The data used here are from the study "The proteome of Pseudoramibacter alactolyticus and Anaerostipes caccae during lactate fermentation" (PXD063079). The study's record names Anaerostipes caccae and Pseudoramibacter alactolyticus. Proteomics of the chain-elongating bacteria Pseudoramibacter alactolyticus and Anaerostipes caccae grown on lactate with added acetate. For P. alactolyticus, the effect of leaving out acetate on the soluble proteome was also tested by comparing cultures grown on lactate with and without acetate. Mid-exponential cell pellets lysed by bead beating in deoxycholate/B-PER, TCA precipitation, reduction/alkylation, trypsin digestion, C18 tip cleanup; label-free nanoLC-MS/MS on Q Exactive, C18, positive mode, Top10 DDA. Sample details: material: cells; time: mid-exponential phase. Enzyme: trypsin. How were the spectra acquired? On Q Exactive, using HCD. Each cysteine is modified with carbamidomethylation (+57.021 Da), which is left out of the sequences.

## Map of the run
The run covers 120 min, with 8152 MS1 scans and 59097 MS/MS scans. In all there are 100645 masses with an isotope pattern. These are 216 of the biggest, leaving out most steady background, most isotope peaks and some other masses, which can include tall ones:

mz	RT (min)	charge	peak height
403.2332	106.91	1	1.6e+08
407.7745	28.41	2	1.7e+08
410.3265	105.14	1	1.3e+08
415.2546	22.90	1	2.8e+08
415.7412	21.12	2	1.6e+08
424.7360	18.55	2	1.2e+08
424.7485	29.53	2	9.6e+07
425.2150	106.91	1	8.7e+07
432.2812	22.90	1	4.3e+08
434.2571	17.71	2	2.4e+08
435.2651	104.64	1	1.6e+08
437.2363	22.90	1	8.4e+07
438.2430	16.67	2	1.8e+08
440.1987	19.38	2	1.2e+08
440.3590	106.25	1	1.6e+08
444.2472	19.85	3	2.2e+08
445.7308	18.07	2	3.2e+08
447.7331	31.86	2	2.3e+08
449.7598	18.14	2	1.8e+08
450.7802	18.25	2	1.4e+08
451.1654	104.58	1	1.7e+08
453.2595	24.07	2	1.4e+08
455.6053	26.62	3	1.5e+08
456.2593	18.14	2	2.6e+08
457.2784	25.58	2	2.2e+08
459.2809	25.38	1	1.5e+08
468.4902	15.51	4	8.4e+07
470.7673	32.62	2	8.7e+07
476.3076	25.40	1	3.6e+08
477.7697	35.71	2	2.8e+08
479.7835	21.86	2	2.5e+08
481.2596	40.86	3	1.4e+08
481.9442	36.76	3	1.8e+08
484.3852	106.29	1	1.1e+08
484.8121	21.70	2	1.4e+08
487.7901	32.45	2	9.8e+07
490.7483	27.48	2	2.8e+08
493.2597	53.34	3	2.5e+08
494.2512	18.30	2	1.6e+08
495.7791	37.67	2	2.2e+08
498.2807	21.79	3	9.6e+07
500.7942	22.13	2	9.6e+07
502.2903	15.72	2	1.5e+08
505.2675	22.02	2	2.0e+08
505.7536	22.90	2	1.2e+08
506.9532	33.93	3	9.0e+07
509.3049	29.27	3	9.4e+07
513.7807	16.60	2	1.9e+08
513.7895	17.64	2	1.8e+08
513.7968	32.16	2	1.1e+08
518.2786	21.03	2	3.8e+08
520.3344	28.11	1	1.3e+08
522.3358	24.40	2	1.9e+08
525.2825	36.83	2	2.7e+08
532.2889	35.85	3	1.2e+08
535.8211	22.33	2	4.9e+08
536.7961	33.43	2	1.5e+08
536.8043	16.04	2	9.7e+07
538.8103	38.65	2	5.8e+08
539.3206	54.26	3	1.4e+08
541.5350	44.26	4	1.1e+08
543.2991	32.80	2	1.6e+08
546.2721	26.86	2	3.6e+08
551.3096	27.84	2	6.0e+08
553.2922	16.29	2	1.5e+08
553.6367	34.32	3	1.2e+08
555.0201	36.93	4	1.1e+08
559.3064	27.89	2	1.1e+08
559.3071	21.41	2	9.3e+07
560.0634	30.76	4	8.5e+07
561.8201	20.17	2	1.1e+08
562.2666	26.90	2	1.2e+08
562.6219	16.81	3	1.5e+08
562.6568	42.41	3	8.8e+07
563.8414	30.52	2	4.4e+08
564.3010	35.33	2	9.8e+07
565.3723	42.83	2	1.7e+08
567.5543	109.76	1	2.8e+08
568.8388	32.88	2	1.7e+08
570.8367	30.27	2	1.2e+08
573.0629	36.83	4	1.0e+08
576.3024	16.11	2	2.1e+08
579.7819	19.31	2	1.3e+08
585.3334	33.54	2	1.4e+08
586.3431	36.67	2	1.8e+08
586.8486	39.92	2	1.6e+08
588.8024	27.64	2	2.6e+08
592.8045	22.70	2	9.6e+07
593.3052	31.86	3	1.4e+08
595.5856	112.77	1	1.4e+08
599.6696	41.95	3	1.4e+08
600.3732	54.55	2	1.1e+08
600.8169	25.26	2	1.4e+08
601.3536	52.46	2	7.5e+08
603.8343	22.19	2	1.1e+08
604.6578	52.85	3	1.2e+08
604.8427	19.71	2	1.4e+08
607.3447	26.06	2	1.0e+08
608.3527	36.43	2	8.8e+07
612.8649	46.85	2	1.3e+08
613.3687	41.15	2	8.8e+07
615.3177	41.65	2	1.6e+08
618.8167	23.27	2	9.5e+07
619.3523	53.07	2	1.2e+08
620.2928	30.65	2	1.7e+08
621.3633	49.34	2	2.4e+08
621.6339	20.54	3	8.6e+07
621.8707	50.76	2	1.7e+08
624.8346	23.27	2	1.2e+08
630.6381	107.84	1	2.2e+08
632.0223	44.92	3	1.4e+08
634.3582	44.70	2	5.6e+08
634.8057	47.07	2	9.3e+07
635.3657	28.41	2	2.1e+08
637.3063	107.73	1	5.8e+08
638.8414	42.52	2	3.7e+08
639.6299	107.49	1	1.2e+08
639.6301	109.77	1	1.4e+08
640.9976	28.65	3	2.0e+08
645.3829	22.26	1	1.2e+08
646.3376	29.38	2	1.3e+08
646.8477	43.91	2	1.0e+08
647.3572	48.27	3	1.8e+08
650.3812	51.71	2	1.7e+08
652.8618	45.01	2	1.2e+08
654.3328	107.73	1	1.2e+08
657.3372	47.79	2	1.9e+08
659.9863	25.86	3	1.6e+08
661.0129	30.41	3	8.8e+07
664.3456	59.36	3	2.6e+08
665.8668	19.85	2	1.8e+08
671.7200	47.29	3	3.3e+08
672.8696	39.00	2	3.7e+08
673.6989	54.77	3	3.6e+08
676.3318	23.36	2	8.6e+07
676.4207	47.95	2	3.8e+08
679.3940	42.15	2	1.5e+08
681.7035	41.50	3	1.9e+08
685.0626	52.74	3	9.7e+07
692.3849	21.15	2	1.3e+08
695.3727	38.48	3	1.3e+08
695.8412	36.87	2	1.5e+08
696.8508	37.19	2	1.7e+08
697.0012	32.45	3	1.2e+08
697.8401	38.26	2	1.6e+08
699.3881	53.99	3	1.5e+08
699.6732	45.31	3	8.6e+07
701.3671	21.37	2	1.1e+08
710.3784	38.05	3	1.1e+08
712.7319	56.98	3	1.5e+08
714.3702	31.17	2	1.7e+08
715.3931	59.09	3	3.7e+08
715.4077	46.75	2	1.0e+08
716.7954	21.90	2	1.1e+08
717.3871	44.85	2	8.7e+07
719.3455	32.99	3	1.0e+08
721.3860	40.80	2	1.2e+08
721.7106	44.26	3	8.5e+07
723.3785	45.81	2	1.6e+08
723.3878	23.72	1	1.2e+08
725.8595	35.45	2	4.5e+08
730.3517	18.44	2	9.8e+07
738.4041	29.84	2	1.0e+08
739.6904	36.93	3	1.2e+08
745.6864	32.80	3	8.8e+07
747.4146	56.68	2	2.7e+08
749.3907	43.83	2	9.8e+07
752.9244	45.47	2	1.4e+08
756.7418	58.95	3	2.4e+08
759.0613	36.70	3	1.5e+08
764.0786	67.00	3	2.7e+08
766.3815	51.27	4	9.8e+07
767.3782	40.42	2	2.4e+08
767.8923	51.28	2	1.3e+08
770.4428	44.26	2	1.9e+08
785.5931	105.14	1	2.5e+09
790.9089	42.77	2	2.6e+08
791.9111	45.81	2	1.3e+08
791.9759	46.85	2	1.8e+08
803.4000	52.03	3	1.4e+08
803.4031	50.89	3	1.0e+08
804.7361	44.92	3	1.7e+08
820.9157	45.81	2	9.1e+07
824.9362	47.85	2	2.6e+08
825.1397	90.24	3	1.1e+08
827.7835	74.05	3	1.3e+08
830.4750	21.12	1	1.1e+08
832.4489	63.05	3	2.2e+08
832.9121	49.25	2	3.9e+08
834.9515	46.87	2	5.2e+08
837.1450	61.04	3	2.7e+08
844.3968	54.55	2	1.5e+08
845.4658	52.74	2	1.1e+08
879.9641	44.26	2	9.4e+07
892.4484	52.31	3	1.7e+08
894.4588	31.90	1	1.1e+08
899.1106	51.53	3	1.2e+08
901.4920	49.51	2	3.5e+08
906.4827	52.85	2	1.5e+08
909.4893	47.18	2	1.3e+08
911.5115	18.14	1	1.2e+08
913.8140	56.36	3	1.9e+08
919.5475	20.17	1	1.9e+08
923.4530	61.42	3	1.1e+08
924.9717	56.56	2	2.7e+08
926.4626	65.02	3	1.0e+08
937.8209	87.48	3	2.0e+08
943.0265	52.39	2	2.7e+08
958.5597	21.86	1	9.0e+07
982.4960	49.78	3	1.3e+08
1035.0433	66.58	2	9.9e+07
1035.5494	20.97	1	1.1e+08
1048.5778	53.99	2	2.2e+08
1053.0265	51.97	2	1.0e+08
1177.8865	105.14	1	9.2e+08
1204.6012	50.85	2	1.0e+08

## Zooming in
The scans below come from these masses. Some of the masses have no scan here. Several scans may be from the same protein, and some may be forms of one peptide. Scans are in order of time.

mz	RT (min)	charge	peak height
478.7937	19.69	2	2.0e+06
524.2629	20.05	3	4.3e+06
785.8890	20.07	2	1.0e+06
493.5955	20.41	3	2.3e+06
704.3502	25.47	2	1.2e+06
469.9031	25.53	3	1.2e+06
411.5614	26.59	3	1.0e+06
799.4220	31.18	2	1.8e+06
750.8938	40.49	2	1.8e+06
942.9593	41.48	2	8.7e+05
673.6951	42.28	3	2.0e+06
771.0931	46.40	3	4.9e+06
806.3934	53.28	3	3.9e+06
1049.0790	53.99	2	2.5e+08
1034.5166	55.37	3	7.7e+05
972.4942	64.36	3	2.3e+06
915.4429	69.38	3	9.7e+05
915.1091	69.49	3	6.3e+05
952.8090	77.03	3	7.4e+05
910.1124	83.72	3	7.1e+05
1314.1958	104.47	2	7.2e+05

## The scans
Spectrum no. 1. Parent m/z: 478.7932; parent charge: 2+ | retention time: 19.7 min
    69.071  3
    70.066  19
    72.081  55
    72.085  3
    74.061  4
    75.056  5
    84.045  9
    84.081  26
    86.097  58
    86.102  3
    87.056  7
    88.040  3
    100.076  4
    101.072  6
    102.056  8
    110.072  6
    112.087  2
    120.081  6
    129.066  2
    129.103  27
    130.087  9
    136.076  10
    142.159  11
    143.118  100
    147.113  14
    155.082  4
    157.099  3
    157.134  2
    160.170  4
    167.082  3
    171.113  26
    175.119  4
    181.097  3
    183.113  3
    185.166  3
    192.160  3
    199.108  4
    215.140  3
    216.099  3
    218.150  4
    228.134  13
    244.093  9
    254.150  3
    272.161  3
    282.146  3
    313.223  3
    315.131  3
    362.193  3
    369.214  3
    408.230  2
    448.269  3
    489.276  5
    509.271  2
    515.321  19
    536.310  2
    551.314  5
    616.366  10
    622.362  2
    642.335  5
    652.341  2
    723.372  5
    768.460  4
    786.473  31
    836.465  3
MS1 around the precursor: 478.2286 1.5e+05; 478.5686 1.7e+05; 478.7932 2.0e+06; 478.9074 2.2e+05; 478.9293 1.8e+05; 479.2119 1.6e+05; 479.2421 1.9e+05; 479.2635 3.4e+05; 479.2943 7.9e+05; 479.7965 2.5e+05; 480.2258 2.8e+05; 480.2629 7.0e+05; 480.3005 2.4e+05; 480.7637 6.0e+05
Potential peptides:
1. AVGLTPTVAK (confidence 0.99)
Source protein: RNA methyltransferase, TrmH family, group 3 (ANACAC_00408, B0MA34, Anaerostipes caccae)
Annotated peaks:
a2	143.118
imm(L/I)	86.097
imm(V)	72.081
y8	786.473
y1-H2O	129.103
b2	171.113
imm(K-NH3)	84.081
y5	515.321
imm(P)	70.066
y1	147.113
b3	228.134
y6	616.366
y1-NH3	130.087
imm(T)	74.061
y2	218.150
y8-H2O	768.460
TP internal	199.108
TP-H2O internal	181.097
GLT internal	272.161
VG internal	157.099
GLT-H2O internal	254.150
LT internal	215.140
GLTP internal	369.214
b7-H2O	622.362

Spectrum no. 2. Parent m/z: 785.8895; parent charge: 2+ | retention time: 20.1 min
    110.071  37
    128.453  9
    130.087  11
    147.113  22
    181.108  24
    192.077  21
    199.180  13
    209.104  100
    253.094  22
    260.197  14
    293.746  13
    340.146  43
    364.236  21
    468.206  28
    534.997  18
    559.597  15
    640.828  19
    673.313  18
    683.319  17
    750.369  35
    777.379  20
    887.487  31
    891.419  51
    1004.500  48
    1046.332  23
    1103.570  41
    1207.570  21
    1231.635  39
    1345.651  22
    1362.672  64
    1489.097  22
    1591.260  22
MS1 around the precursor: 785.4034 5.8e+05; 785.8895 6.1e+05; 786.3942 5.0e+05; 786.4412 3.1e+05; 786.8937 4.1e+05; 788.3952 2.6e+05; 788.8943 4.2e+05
Potential peptides:
1. AHMQVLAECMRPK (confidence 0.99)
Source protein: Aminotransferase (ANACAC_01902, B0MEA7, Anaerostipes caccae)
Annotated peaks:
b2	209.104
y11	1362.672
y7	891.419
y8	1004.500
b3	340.146
y9	1103.570
y10	1231.635
imm(H)	110.071
y12 2+	750.369
b4	468.206
a2	181.108
y1	147.113
y11-NH3	1345.651
precursor-NH3 2+	777.379
y1-NH3	130.087

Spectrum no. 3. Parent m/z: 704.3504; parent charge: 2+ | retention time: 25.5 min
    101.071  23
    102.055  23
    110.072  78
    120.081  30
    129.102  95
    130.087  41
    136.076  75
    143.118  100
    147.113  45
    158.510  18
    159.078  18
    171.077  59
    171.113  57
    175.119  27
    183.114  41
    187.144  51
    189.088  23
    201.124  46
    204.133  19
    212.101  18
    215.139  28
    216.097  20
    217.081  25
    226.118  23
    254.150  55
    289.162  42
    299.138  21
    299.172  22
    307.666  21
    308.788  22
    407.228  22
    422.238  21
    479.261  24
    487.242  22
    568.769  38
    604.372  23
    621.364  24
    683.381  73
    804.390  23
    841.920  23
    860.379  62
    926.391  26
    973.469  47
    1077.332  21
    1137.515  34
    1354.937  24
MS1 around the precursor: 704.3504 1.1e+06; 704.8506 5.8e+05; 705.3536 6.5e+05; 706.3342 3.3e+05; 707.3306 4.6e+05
Potential peptides:
1. ISAYLDEHGFAGK (confidence 0.99)
Source protein: PTS system, Lactose/Cellobiose specific IIB subunit (ANACAC_00690, B0MAW4, Anaerostipes caccae)
Annotated peaks:
y1-H2O	129.102
imm(H)	110.072
imm(Y)	136.076
y8	860.379
b3-H2O	254.150
y9	973.469
b2	201.124
y1	147.113
b2-H2O	183.114
y1-NH3	130.087
y10 2+	568.769
imm(F)	120.081
y5	479.261
imm(E)	102.055
y9 2+	487.242
y4	422.238
y2	204.133

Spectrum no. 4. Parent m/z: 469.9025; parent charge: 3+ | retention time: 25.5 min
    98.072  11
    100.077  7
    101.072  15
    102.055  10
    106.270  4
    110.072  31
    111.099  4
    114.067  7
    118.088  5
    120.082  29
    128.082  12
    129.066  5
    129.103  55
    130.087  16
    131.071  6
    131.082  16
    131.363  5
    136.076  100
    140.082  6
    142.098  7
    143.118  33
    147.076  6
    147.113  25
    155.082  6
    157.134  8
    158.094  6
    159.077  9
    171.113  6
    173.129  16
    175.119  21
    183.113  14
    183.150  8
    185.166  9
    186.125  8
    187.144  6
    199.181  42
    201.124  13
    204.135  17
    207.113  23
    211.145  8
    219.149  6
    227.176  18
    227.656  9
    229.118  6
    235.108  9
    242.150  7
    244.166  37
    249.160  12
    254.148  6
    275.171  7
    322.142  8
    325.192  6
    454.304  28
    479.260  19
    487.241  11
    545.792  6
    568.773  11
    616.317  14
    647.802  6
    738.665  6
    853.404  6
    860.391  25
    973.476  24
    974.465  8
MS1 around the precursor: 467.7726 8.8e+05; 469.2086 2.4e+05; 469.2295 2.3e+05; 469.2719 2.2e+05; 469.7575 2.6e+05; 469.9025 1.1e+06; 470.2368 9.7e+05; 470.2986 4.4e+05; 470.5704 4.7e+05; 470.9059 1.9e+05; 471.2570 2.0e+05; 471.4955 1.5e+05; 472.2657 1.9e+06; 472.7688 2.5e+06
Same neutral mass as scan 3, in a different charge state and at about the same time. Shared peaks include that scan's b2, y1, y2, y5, y8, y9, y9 2+ and y10 2+.
Potential peptides:
1. ISAYLDEHGFAGK (confidence 0.99)
Source protein: PTS system, Lactose/Cellobiose specific IIB subunit (ANACAC_00690, B0MAW4, Anaerostipes caccae)
Annotated peaks:
imm(Y)	136.076
y1-H2O	129.103
a3	244.166
imm(H)	110.072
imm(F)	120.082
y1	147.113
y8	860.391
y9	973.476
AY-CO internal	207.113
y5	479.260
y2	204.135
a2	173.129
SA-CO internal	131.082
y1-NH3	130.087
AG-CO internal	101.072
y6	616.317
b2-H2O	183.113
b2	201.124
y9 2+	487.241
y10 2+	568.773
imm(E)	102.055
SA internal	159.077
AY internal	235.108
SAY internal	322.142
y2-H2O	186.125
y3	275.171
b3-H2O	254.148
LD internal	229.118
y12 2+	647.802
AG internal	129.066

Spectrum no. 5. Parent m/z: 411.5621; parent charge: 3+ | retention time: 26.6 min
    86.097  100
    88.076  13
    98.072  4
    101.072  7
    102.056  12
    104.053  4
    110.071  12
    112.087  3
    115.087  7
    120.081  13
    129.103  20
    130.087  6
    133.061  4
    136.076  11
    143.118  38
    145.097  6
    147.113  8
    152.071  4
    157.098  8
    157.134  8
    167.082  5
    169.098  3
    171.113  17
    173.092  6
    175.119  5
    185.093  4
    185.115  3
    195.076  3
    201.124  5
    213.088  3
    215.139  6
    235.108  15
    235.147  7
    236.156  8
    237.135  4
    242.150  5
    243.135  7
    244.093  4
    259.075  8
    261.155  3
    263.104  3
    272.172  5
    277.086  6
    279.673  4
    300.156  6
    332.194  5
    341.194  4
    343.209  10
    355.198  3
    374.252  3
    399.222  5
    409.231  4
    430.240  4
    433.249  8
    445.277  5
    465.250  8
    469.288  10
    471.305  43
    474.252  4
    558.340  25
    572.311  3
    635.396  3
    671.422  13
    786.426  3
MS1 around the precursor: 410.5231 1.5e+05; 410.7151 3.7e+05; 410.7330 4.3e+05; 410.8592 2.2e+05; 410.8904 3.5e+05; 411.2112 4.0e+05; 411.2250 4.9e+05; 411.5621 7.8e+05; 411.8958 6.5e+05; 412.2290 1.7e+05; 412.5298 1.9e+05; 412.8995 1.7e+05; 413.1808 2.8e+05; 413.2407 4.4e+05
Potential peptides: no confident match

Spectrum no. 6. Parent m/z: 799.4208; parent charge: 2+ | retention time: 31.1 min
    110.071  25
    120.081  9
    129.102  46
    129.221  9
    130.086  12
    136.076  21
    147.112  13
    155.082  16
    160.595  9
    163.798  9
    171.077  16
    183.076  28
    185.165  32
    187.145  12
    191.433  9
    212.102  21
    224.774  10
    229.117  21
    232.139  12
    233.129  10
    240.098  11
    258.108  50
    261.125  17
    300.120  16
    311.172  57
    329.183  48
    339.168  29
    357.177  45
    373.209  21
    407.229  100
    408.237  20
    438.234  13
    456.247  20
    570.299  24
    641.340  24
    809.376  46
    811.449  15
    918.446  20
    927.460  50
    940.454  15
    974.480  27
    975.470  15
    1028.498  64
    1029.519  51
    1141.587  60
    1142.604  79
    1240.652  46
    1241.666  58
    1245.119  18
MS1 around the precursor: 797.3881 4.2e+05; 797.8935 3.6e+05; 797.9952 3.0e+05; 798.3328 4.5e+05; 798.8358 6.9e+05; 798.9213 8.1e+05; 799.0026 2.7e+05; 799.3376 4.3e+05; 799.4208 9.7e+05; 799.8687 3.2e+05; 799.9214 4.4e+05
Potential peptides:
1. EAGVVLTGAGATYPYK picked at isotope +1 (confidence 0.99)
Source protein: Aminotransferase (ANACAC_01902, B0MEA7, Anaerostipes caccae)
Annotated peaks:
y3	407.229
y10	1028.498
y11	1141.587
y12 M+1	1241.666
b3	258.108
y9	927.460
a4	329.183
y12	1240.652
y1-H2O	129.102
b4	357.177
b4-H2O	339.168
b2-H2O	183.076
y4	570.299
imm(Y)	136.076
b5	456.247
YP internal	261.125
y1	147.112
b5-H2O	438.234
y1-NH3	130.086
b3-H2O	240.098
YP-CO internal	233.129

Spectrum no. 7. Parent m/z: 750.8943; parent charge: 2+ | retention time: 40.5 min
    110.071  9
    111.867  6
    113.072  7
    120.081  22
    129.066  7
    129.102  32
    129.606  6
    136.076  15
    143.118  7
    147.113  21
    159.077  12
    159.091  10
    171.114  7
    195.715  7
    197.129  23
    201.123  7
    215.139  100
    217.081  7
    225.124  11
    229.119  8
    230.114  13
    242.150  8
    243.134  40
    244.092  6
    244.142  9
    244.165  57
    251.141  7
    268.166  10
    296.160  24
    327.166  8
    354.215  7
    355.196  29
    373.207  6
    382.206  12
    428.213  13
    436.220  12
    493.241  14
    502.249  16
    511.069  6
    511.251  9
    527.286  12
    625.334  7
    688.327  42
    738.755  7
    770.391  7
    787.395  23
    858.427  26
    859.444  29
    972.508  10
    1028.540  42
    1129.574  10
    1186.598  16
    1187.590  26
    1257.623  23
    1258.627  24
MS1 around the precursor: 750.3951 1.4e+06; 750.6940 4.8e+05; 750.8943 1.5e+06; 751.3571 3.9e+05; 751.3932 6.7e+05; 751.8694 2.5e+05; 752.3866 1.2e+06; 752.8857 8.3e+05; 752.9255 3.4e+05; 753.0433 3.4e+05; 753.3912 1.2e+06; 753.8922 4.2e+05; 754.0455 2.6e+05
Potential peptides:
1. ELAGTGLAVWEEPK picked at isotope +1 (confidence 0.99)
Source protein: Aminotransferase (ANACAC_01902, B0MEA7, Anaerostipes caccae)
Annotated peaks:
a2	215.139
y2	244.165
y9	1028.540
y5	688.327
b2	243.134
y1-H2O	129.102
y3-H2O	355.196
y7	858.427
b3-H2O	296.160
y12 M+1	1258.627
y6	787.395
y12	1257.623
y1	147.113
y11	1186.598
y4	502.249
AGT internal	230.114
GT internal	159.077
b2-H2O	225.124
y10	1129.574
imm(W)	159.091
b6-H2O	511.251
LAG internal	242.150
GL-CO internal	143.118
GL internal	171.114
AG internal	129.066
y3	373.207

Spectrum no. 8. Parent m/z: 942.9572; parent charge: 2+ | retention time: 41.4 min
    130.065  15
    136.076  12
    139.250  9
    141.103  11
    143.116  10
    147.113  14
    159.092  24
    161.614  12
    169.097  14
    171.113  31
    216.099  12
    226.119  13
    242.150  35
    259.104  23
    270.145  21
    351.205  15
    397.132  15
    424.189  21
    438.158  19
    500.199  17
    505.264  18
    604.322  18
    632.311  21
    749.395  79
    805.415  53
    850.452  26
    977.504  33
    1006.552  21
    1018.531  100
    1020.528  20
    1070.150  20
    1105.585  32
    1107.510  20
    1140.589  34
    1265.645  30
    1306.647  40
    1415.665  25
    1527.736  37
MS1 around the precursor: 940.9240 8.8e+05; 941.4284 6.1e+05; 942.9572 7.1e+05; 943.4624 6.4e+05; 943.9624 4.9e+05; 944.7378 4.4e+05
Potential peptides:
1. SGNVDFCVSTTLVSGDVK (confidence 0.90)
Source protein: PTS system, Lactose/Cellobiose specific IIB subunit (ANACAC_00690, B0MAW4, Anaerostipes caccae)
Annotated peaks:
y14	1527.736
y12	1265.645
b3	259.104
y10	1006.552
y5	505.264
y1	147.113

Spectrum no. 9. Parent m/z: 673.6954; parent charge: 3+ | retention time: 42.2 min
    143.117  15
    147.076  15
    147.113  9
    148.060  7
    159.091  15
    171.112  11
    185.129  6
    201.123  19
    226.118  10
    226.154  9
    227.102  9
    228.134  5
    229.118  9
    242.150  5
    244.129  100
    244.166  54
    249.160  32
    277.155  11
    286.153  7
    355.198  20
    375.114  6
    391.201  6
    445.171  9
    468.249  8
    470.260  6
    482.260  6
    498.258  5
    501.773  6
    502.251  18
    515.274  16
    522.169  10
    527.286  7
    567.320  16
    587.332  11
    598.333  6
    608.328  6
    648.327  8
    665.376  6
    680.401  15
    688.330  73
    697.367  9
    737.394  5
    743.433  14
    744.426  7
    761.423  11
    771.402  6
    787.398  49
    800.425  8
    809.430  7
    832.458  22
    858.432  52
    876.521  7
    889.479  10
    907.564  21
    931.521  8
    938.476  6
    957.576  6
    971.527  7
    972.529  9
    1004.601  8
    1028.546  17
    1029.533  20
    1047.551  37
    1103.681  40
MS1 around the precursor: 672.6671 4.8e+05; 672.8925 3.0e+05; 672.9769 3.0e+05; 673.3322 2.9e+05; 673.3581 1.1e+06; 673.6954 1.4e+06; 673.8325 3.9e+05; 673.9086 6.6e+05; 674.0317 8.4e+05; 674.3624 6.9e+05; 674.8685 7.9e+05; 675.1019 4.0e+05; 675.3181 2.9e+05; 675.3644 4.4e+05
Potential peptides:
1. YLNKELAGTGLAVWEEPK picked at isotope +1 (confidence 0.99)
Source protein: Aminotransferase (ANACAC_01902, B0MEA7, Anaerostipes caccae)
Annotated peaks:
y5	688.330
y2	244.166
y7	858.432
y6	787.398
b10	1047.551
a2	249.160
b7	832.458
b10-H2O	1029.533
y3-H2O	355.198
y4	502.251
y9	1028.546
b10-H2O 2+	515.274
imm(W)	159.091
GL-CO internal	143.117
b2	277.155
b6	761.423
GL internal	171.112
b8	889.479
y1	147.113
EP internal	227.102
WEE internal	445.171
y2-H2O	226.154
b9-H2O	972.529
b5	648.327
y8	971.527
VW internal	286.153
LA internal	185.129
b3	391.201
LN internal	228.134
LAG internal	242.150

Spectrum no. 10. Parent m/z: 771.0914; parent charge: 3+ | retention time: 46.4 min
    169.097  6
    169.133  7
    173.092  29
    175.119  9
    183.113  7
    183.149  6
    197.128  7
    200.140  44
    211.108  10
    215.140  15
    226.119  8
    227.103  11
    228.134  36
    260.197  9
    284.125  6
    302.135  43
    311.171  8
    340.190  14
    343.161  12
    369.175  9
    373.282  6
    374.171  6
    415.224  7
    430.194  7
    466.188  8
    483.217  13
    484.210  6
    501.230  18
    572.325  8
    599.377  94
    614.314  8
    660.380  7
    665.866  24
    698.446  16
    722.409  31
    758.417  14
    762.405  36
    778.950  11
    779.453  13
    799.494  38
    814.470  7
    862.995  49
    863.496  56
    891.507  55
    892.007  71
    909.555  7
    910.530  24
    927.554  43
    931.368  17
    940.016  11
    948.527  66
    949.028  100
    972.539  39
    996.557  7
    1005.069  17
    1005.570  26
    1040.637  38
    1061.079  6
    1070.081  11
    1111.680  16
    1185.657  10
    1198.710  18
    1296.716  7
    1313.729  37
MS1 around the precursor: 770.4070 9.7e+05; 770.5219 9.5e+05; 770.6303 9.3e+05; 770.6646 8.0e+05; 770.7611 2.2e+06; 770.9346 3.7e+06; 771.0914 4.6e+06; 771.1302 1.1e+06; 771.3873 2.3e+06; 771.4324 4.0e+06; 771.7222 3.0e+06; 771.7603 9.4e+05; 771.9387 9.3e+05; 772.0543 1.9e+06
Potential peptides:
1. TAEINGPAIIGAGTEVRPGAFIR picked at isotope +1 (confidence 0.85)
2. TAEIN(deam)GPAIIGAGTEVRPGAFIR (confidence 0.10)
Source protein: Bacterial transferase hexapeptide repeat protein (ANACAC_01363, B0MCS1, Anaerostipes caccae)
Annotated peaks for the leading candidate:
y19 2+ M+1	949.028
y18 2+ M+1	892.007
y19 2+	948.527
y17 2+ M+1	863.496
y18 2+	891.507
y17 2+	862.995
b3	302.135
y14 2+	722.409
b2	173.092
y20 2+ M+1	1005.570
y13 2+	665.866
y20 2+	1005.069
y15 2+ M+1	779.453
y15 2+	778.950
y19-NH3 2+	940.016
y1	175.119
GPA internal	226.119
y16 2+	814.470
b4	415.224
y20-NH3 2+	996.557
y6	660.380
b3-H2O	284.125
y21-NH3 2+	1061.079

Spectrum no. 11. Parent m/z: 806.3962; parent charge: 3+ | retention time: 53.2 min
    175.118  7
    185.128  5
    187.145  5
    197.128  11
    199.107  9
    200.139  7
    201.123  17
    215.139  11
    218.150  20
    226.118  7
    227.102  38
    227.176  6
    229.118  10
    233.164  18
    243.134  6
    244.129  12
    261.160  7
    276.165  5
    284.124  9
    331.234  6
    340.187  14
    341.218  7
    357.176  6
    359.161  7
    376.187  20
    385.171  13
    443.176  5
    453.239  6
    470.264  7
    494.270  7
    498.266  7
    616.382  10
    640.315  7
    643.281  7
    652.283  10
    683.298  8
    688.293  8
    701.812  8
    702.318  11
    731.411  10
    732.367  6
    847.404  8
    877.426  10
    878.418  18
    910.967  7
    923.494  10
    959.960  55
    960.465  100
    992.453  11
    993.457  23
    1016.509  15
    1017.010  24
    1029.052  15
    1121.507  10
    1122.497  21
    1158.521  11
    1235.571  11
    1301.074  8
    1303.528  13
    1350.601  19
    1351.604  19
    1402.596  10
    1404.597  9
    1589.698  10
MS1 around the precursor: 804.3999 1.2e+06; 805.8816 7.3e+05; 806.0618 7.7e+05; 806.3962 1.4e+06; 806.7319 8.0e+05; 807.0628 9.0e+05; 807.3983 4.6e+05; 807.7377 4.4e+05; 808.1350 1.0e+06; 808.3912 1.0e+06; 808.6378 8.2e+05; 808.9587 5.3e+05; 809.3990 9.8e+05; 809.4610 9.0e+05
Potential peptides:
1. TGPELPEEEFDRIGDDVWIAK picked at isotope +1 (confidence 0.90)
Source protein: Bacterial transferase hexapeptide repeat protein (ANACAC_01363, B0MCS1, Anaerostipes caccae)
Annotated peaks:
y16 2+ M+1	960.465
y16 2+	959.960
y17 2+ M+1	1017.010
y2	218.150
y2-NH3	201.123
y17 2+	1016.509
b4	385.171
y6	731.411
y5	616.382
y2-H2O	200.139
y3	331.234
a4	357.176

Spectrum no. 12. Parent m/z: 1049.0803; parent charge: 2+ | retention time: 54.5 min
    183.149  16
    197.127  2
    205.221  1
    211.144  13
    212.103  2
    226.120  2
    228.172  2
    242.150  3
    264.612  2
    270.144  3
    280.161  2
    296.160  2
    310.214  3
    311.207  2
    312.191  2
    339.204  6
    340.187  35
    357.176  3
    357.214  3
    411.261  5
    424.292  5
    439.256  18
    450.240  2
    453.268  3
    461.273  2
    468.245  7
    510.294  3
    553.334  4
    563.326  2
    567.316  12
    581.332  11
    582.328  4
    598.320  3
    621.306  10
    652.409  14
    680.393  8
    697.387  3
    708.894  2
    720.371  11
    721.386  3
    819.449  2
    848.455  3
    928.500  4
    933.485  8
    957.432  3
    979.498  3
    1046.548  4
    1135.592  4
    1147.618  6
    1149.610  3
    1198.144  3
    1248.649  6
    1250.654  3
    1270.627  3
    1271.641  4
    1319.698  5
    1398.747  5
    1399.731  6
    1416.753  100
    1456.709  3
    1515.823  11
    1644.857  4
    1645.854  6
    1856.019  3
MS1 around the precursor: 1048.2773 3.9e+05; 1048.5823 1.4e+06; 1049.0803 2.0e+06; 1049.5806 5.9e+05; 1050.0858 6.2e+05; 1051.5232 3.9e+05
Potential peptides:
1. AGLPIEVPATTINVVCGSGLK picked at isotope +1 (confidence 0.90)
Source protein: Acetyl-CoA acetyltransferase (ANACAC_00256, B0M9N4, Anaerostipes caccae)
Annotated peaks:
y14	1416.753
PIE internal	340.187
PIEV internal	439.256
LP-CO internal	183.149
LP internal	211.144
y15	1515.823
b6	581.332
y7	720.371
y6	621.306
b7	680.393
y9	933.485
y11	1147.618
y16 M+1	1645.854
b4	339.204
y14-NH3	1399.731
y12	1248.649
y13	1319.698
y14-H2O	1398.747
a6	553.334
y16	1644.857
PATTIN internal	598.320
b3	242.150
PAT internal	270.144
LPIE internal	453.268
b6-H2O	563.326
a4	311.207
y5	461.273
y8	819.449
VP internal	197.127

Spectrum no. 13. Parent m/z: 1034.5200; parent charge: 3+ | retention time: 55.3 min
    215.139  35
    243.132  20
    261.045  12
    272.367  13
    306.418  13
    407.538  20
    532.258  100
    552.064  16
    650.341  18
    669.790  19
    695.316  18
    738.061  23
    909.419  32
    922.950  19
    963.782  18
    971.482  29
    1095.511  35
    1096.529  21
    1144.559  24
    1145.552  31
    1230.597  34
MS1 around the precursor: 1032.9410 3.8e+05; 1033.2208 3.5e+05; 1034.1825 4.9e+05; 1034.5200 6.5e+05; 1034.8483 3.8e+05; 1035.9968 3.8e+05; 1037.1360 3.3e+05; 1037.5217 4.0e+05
Potential peptides:
1. ELAGTGLAVWEEPKGGYFVSVDVYPGCAK picked at isotope +2 (confidence 0.60)
Source protein: Aminotransferase (ANACAC_01902, B0MEA7, Anaerostipes caccae), if the peptide is right
Annotated peaks:
y5	532.258
a2	215.139
y10	1095.511
y8	909.419
y20 2+	1144.559
b2	243.132
y6	695.316

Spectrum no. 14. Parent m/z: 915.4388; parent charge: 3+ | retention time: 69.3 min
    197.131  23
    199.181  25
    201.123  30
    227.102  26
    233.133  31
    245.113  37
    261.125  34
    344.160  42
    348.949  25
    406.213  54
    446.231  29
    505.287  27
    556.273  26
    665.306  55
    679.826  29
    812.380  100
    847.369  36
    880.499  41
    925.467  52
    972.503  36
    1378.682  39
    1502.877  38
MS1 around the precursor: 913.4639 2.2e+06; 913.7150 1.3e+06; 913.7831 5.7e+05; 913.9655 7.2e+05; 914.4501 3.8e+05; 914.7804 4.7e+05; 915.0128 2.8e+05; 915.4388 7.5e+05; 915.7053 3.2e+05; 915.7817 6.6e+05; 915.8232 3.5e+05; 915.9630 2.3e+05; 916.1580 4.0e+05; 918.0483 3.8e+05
Potential peptides:
1. IAPTYPTVEELEQAM(ox)ELFCVCVK picked at isotope +1 (confidence 0.70)
2. IAPTYPTVEELEQ(deam)AM(ox)ELFCVCVK (confidence 0.15)
Source protein: Aminotransferase (ANACAC_01902, B0MEA7, Anaerostipes caccae)
Annotated peaks for the leading candidate:
y6	812.380
y5	665.306
y3	406.213
y7	925.467
b9	972.503
y4	505.287

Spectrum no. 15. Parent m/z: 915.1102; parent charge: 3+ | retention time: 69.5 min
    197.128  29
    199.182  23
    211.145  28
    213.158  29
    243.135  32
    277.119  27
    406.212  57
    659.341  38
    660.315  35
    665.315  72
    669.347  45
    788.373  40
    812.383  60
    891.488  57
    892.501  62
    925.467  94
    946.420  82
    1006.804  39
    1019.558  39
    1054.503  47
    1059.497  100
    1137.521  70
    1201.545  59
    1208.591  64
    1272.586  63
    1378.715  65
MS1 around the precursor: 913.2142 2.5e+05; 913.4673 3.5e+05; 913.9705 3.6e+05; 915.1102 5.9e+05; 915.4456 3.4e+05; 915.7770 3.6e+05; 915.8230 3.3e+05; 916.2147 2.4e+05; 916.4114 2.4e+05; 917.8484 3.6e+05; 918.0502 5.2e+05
Potential peptides:
1. IAPTYPTVEELEQAM(ox)ELFCVCVK (confidence 0.90)
Source protein: Aminotransferase (ANACAC_01902, B0MEA7, Anaerostipes caccae)
Annotated peaks:
y7	925.467
y5	665.315
y10-CH4SO	1208.591
y10	1272.586
y6	812.383
y9	1201.545
y3	406.212
y8	1054.503
PTVEEL internal	669.347
PTYPTV internal	659.341

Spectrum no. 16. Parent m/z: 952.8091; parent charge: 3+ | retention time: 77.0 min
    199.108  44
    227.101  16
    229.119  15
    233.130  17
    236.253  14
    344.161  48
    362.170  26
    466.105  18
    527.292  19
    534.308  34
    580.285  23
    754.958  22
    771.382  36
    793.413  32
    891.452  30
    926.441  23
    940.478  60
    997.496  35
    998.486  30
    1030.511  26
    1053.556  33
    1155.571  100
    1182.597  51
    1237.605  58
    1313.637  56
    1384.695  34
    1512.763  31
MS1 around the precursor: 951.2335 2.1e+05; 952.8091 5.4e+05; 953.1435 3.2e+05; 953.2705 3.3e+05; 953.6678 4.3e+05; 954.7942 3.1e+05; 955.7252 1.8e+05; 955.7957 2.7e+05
Potential peptides:
1. IAPTYPTVEELEQAMELFCVCVKK picked at isotope +1 (confidence 0.90)
Source protein: Aminotransferase (ANACAC_01902, B0MEA7, Anaerostipes caccae)
Annotated peaks:
y19 2+	1155.571
y7	940.478
y10	1313.637
y9	1182.597
PTY-H2O internal	344.161
PT internal	199.108
y4	534.308
y11	1384.695
y8	1053.556
y6	793.413
y12	1512.763
y16-NH3 2+	998.486
PTY internal	362.170
y8 2+	527.292
VE internal	229.119

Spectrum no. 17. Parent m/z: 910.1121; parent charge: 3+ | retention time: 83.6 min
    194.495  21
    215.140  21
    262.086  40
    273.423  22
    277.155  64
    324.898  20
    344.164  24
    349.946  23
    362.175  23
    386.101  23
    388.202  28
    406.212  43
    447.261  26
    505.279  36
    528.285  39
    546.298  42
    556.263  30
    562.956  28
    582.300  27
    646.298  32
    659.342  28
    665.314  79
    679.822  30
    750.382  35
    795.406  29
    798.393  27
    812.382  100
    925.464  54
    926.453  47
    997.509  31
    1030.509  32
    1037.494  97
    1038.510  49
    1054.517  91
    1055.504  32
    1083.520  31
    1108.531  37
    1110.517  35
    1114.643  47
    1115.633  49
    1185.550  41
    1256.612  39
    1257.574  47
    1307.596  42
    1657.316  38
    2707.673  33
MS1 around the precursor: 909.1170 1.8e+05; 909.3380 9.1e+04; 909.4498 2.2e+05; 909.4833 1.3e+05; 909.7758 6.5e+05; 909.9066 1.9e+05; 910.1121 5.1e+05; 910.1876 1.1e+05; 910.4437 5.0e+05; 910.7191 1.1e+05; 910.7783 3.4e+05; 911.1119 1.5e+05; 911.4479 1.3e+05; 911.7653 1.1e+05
Potential peptides:
1. IAPTYPTVEELEQAMELFCVCVK picked at isotope +1 (confidence 0.90)
Source protein: Aminotransferase (ANACAC_01902, B0MEA7, Anaerostipes caccae)
Annotated peaks:
y6	812.382
y8-NH3	1037.494
y8	1054.517
y5	665.314
y7	925.464
y3	406.212
b5	546.298
y22 2+	1307.596
y9	1185.550
b5-H2O	528.285
y4	505.279
b10-H2O	1083.520
PTVEE internal	556.263
PTYPTV internal	659.342
y3-H2O	388.202
PTY-H2O internal	344.164
PTY internal	362.175

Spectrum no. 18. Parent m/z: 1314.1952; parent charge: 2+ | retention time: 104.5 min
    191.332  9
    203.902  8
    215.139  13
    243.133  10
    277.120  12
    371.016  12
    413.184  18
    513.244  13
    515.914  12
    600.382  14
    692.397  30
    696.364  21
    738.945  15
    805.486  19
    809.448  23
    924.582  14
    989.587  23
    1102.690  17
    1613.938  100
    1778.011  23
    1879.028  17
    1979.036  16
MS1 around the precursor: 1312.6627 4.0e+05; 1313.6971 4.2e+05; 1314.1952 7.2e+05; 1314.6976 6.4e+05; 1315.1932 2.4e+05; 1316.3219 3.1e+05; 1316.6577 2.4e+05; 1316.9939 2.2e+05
Potential peptides:
1. ELFEETTYPWEVLALIGDFILK picked at isotope +1 (confidence 0.90)
Source protein: Bacterial transferase hexapeptide repeat protein (ANACAC_01363, B0MCS1, Anaerostipes caccae)
Annotated peaks:
y14	1613.938
y6	692.397
y9	989.587
y7	805.486
PWE internal	413.184
y10	1102.690
a2	215.139
FE internal	277.120
b2	243.133

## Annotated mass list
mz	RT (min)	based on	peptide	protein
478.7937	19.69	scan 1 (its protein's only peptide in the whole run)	AVGLTPTVAK	RNA methyltransferase, TrmH family, group 3 (B0MA34) (rests on one peptide)
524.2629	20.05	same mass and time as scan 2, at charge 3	AHMQVLAECMRPK	Aminotransferase (B0MEA7)
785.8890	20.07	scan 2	AHMQVLAECMRPK	Aminotransferase (B0MEA7)
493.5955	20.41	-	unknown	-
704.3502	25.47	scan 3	ISAYLDEHGFAGK	PTS system, Lactose/Cellobiose specific IIB subunit (B0MAW4)
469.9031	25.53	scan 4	ISAYLDEHGFAGK	PTS system, Lactose/Cellobiose specific IIB subunit (B0MAW4)
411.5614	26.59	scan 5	unknown	-
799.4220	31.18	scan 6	EAGVVLTGAGATYPYK picked at isotope +1	Aminotransferase (B0MEA7)
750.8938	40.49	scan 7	ELAGTGLAVWEEPK picked at isotope +1	Aminotransferase (B0MEA7)
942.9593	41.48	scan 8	SGNVDFCVSTTLVSGDVK	PTS system, Lactose/Cellobiose specific IIB subunit (B0MAW4)
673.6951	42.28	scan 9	YLNKELAGTGLAVWEEPK picked at isotope +1	Aminotransferase (B0MEA7)
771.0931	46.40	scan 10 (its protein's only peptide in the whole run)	TAEINGPAIIGAGTEVRPGAFIR picked at isotope +1	Bacterial transferase hexapeptide repeat protein (B0MCS1) (rests on one peptide)
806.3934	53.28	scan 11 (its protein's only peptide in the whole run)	TGPELPEEEFDRIGDDVWIAK picked at isotope +1	Bacterial transferase hexapeptide repeat protein (B0MCS1) (rests on one peptide)
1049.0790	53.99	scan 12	AGLPIEVPATTINVVCGSGLK picked at isotope +1	Acetyl-CoA acetyltransferase (B0M9N4)
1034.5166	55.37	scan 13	ELAGTGLAVWEEPKGGYFVSVDVYPGCAK picked at isotope +2 (uncertain)	Aminotransferase (B0MEA7), if the peptide is right
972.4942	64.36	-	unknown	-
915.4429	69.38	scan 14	IAPTYPTVEELEQAM(ox)ELFCVCVK picked at isotope +1 (uncertain)	Aminotransferase (B0MEA7)
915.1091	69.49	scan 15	IAPTYPTVEELEQAM(ox)ELFCVCVK	Aminotransferase (B0MEA7)
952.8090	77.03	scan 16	IAPTYPTVEELEQAMELFCVCVKK picked at isotope +1	Aminotransferase (B0MEA7)
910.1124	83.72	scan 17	IAPTYPTVEELEQAMELFCVCVK picked at isotope +1	Aminotransferase (B0MEA7)
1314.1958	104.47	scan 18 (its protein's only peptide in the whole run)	ELFEETTYPWEVLALIGDFILK picked at isotope +1	Bacterial transferase hexapeptide repeat protein (B0MCS1) (rests on one peptide)

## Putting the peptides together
- Scans 2, 6, 7, 9, 14, 15, 16 and 17: 6 peptides of Aminotransferase (ANACAC_01902, B0MEA7, Anaerostipes caccae). These scans cover residues 316-328, 335-352, 375-390 and 400-423 of its 432 residues. Scan 13 may belong here too.
- Scans 3, 4 and 8: 2 peptides of PTS system, Lactose/Cellobiose specific IIB subunit (ANACAC_00690, B0MAW4, Anaerostipes caccae). These scans cover residues 22-34 and 49-66 of its 94 residues.
- Scans 10, 11 and 18: 3 peptides of Bacterial transferase hexapeptide repeat protein (ANACAC_01363, B0MCS1, Anaerostipes caccae). These scans cover residues 20-62 and 69-91 of its 222 residues.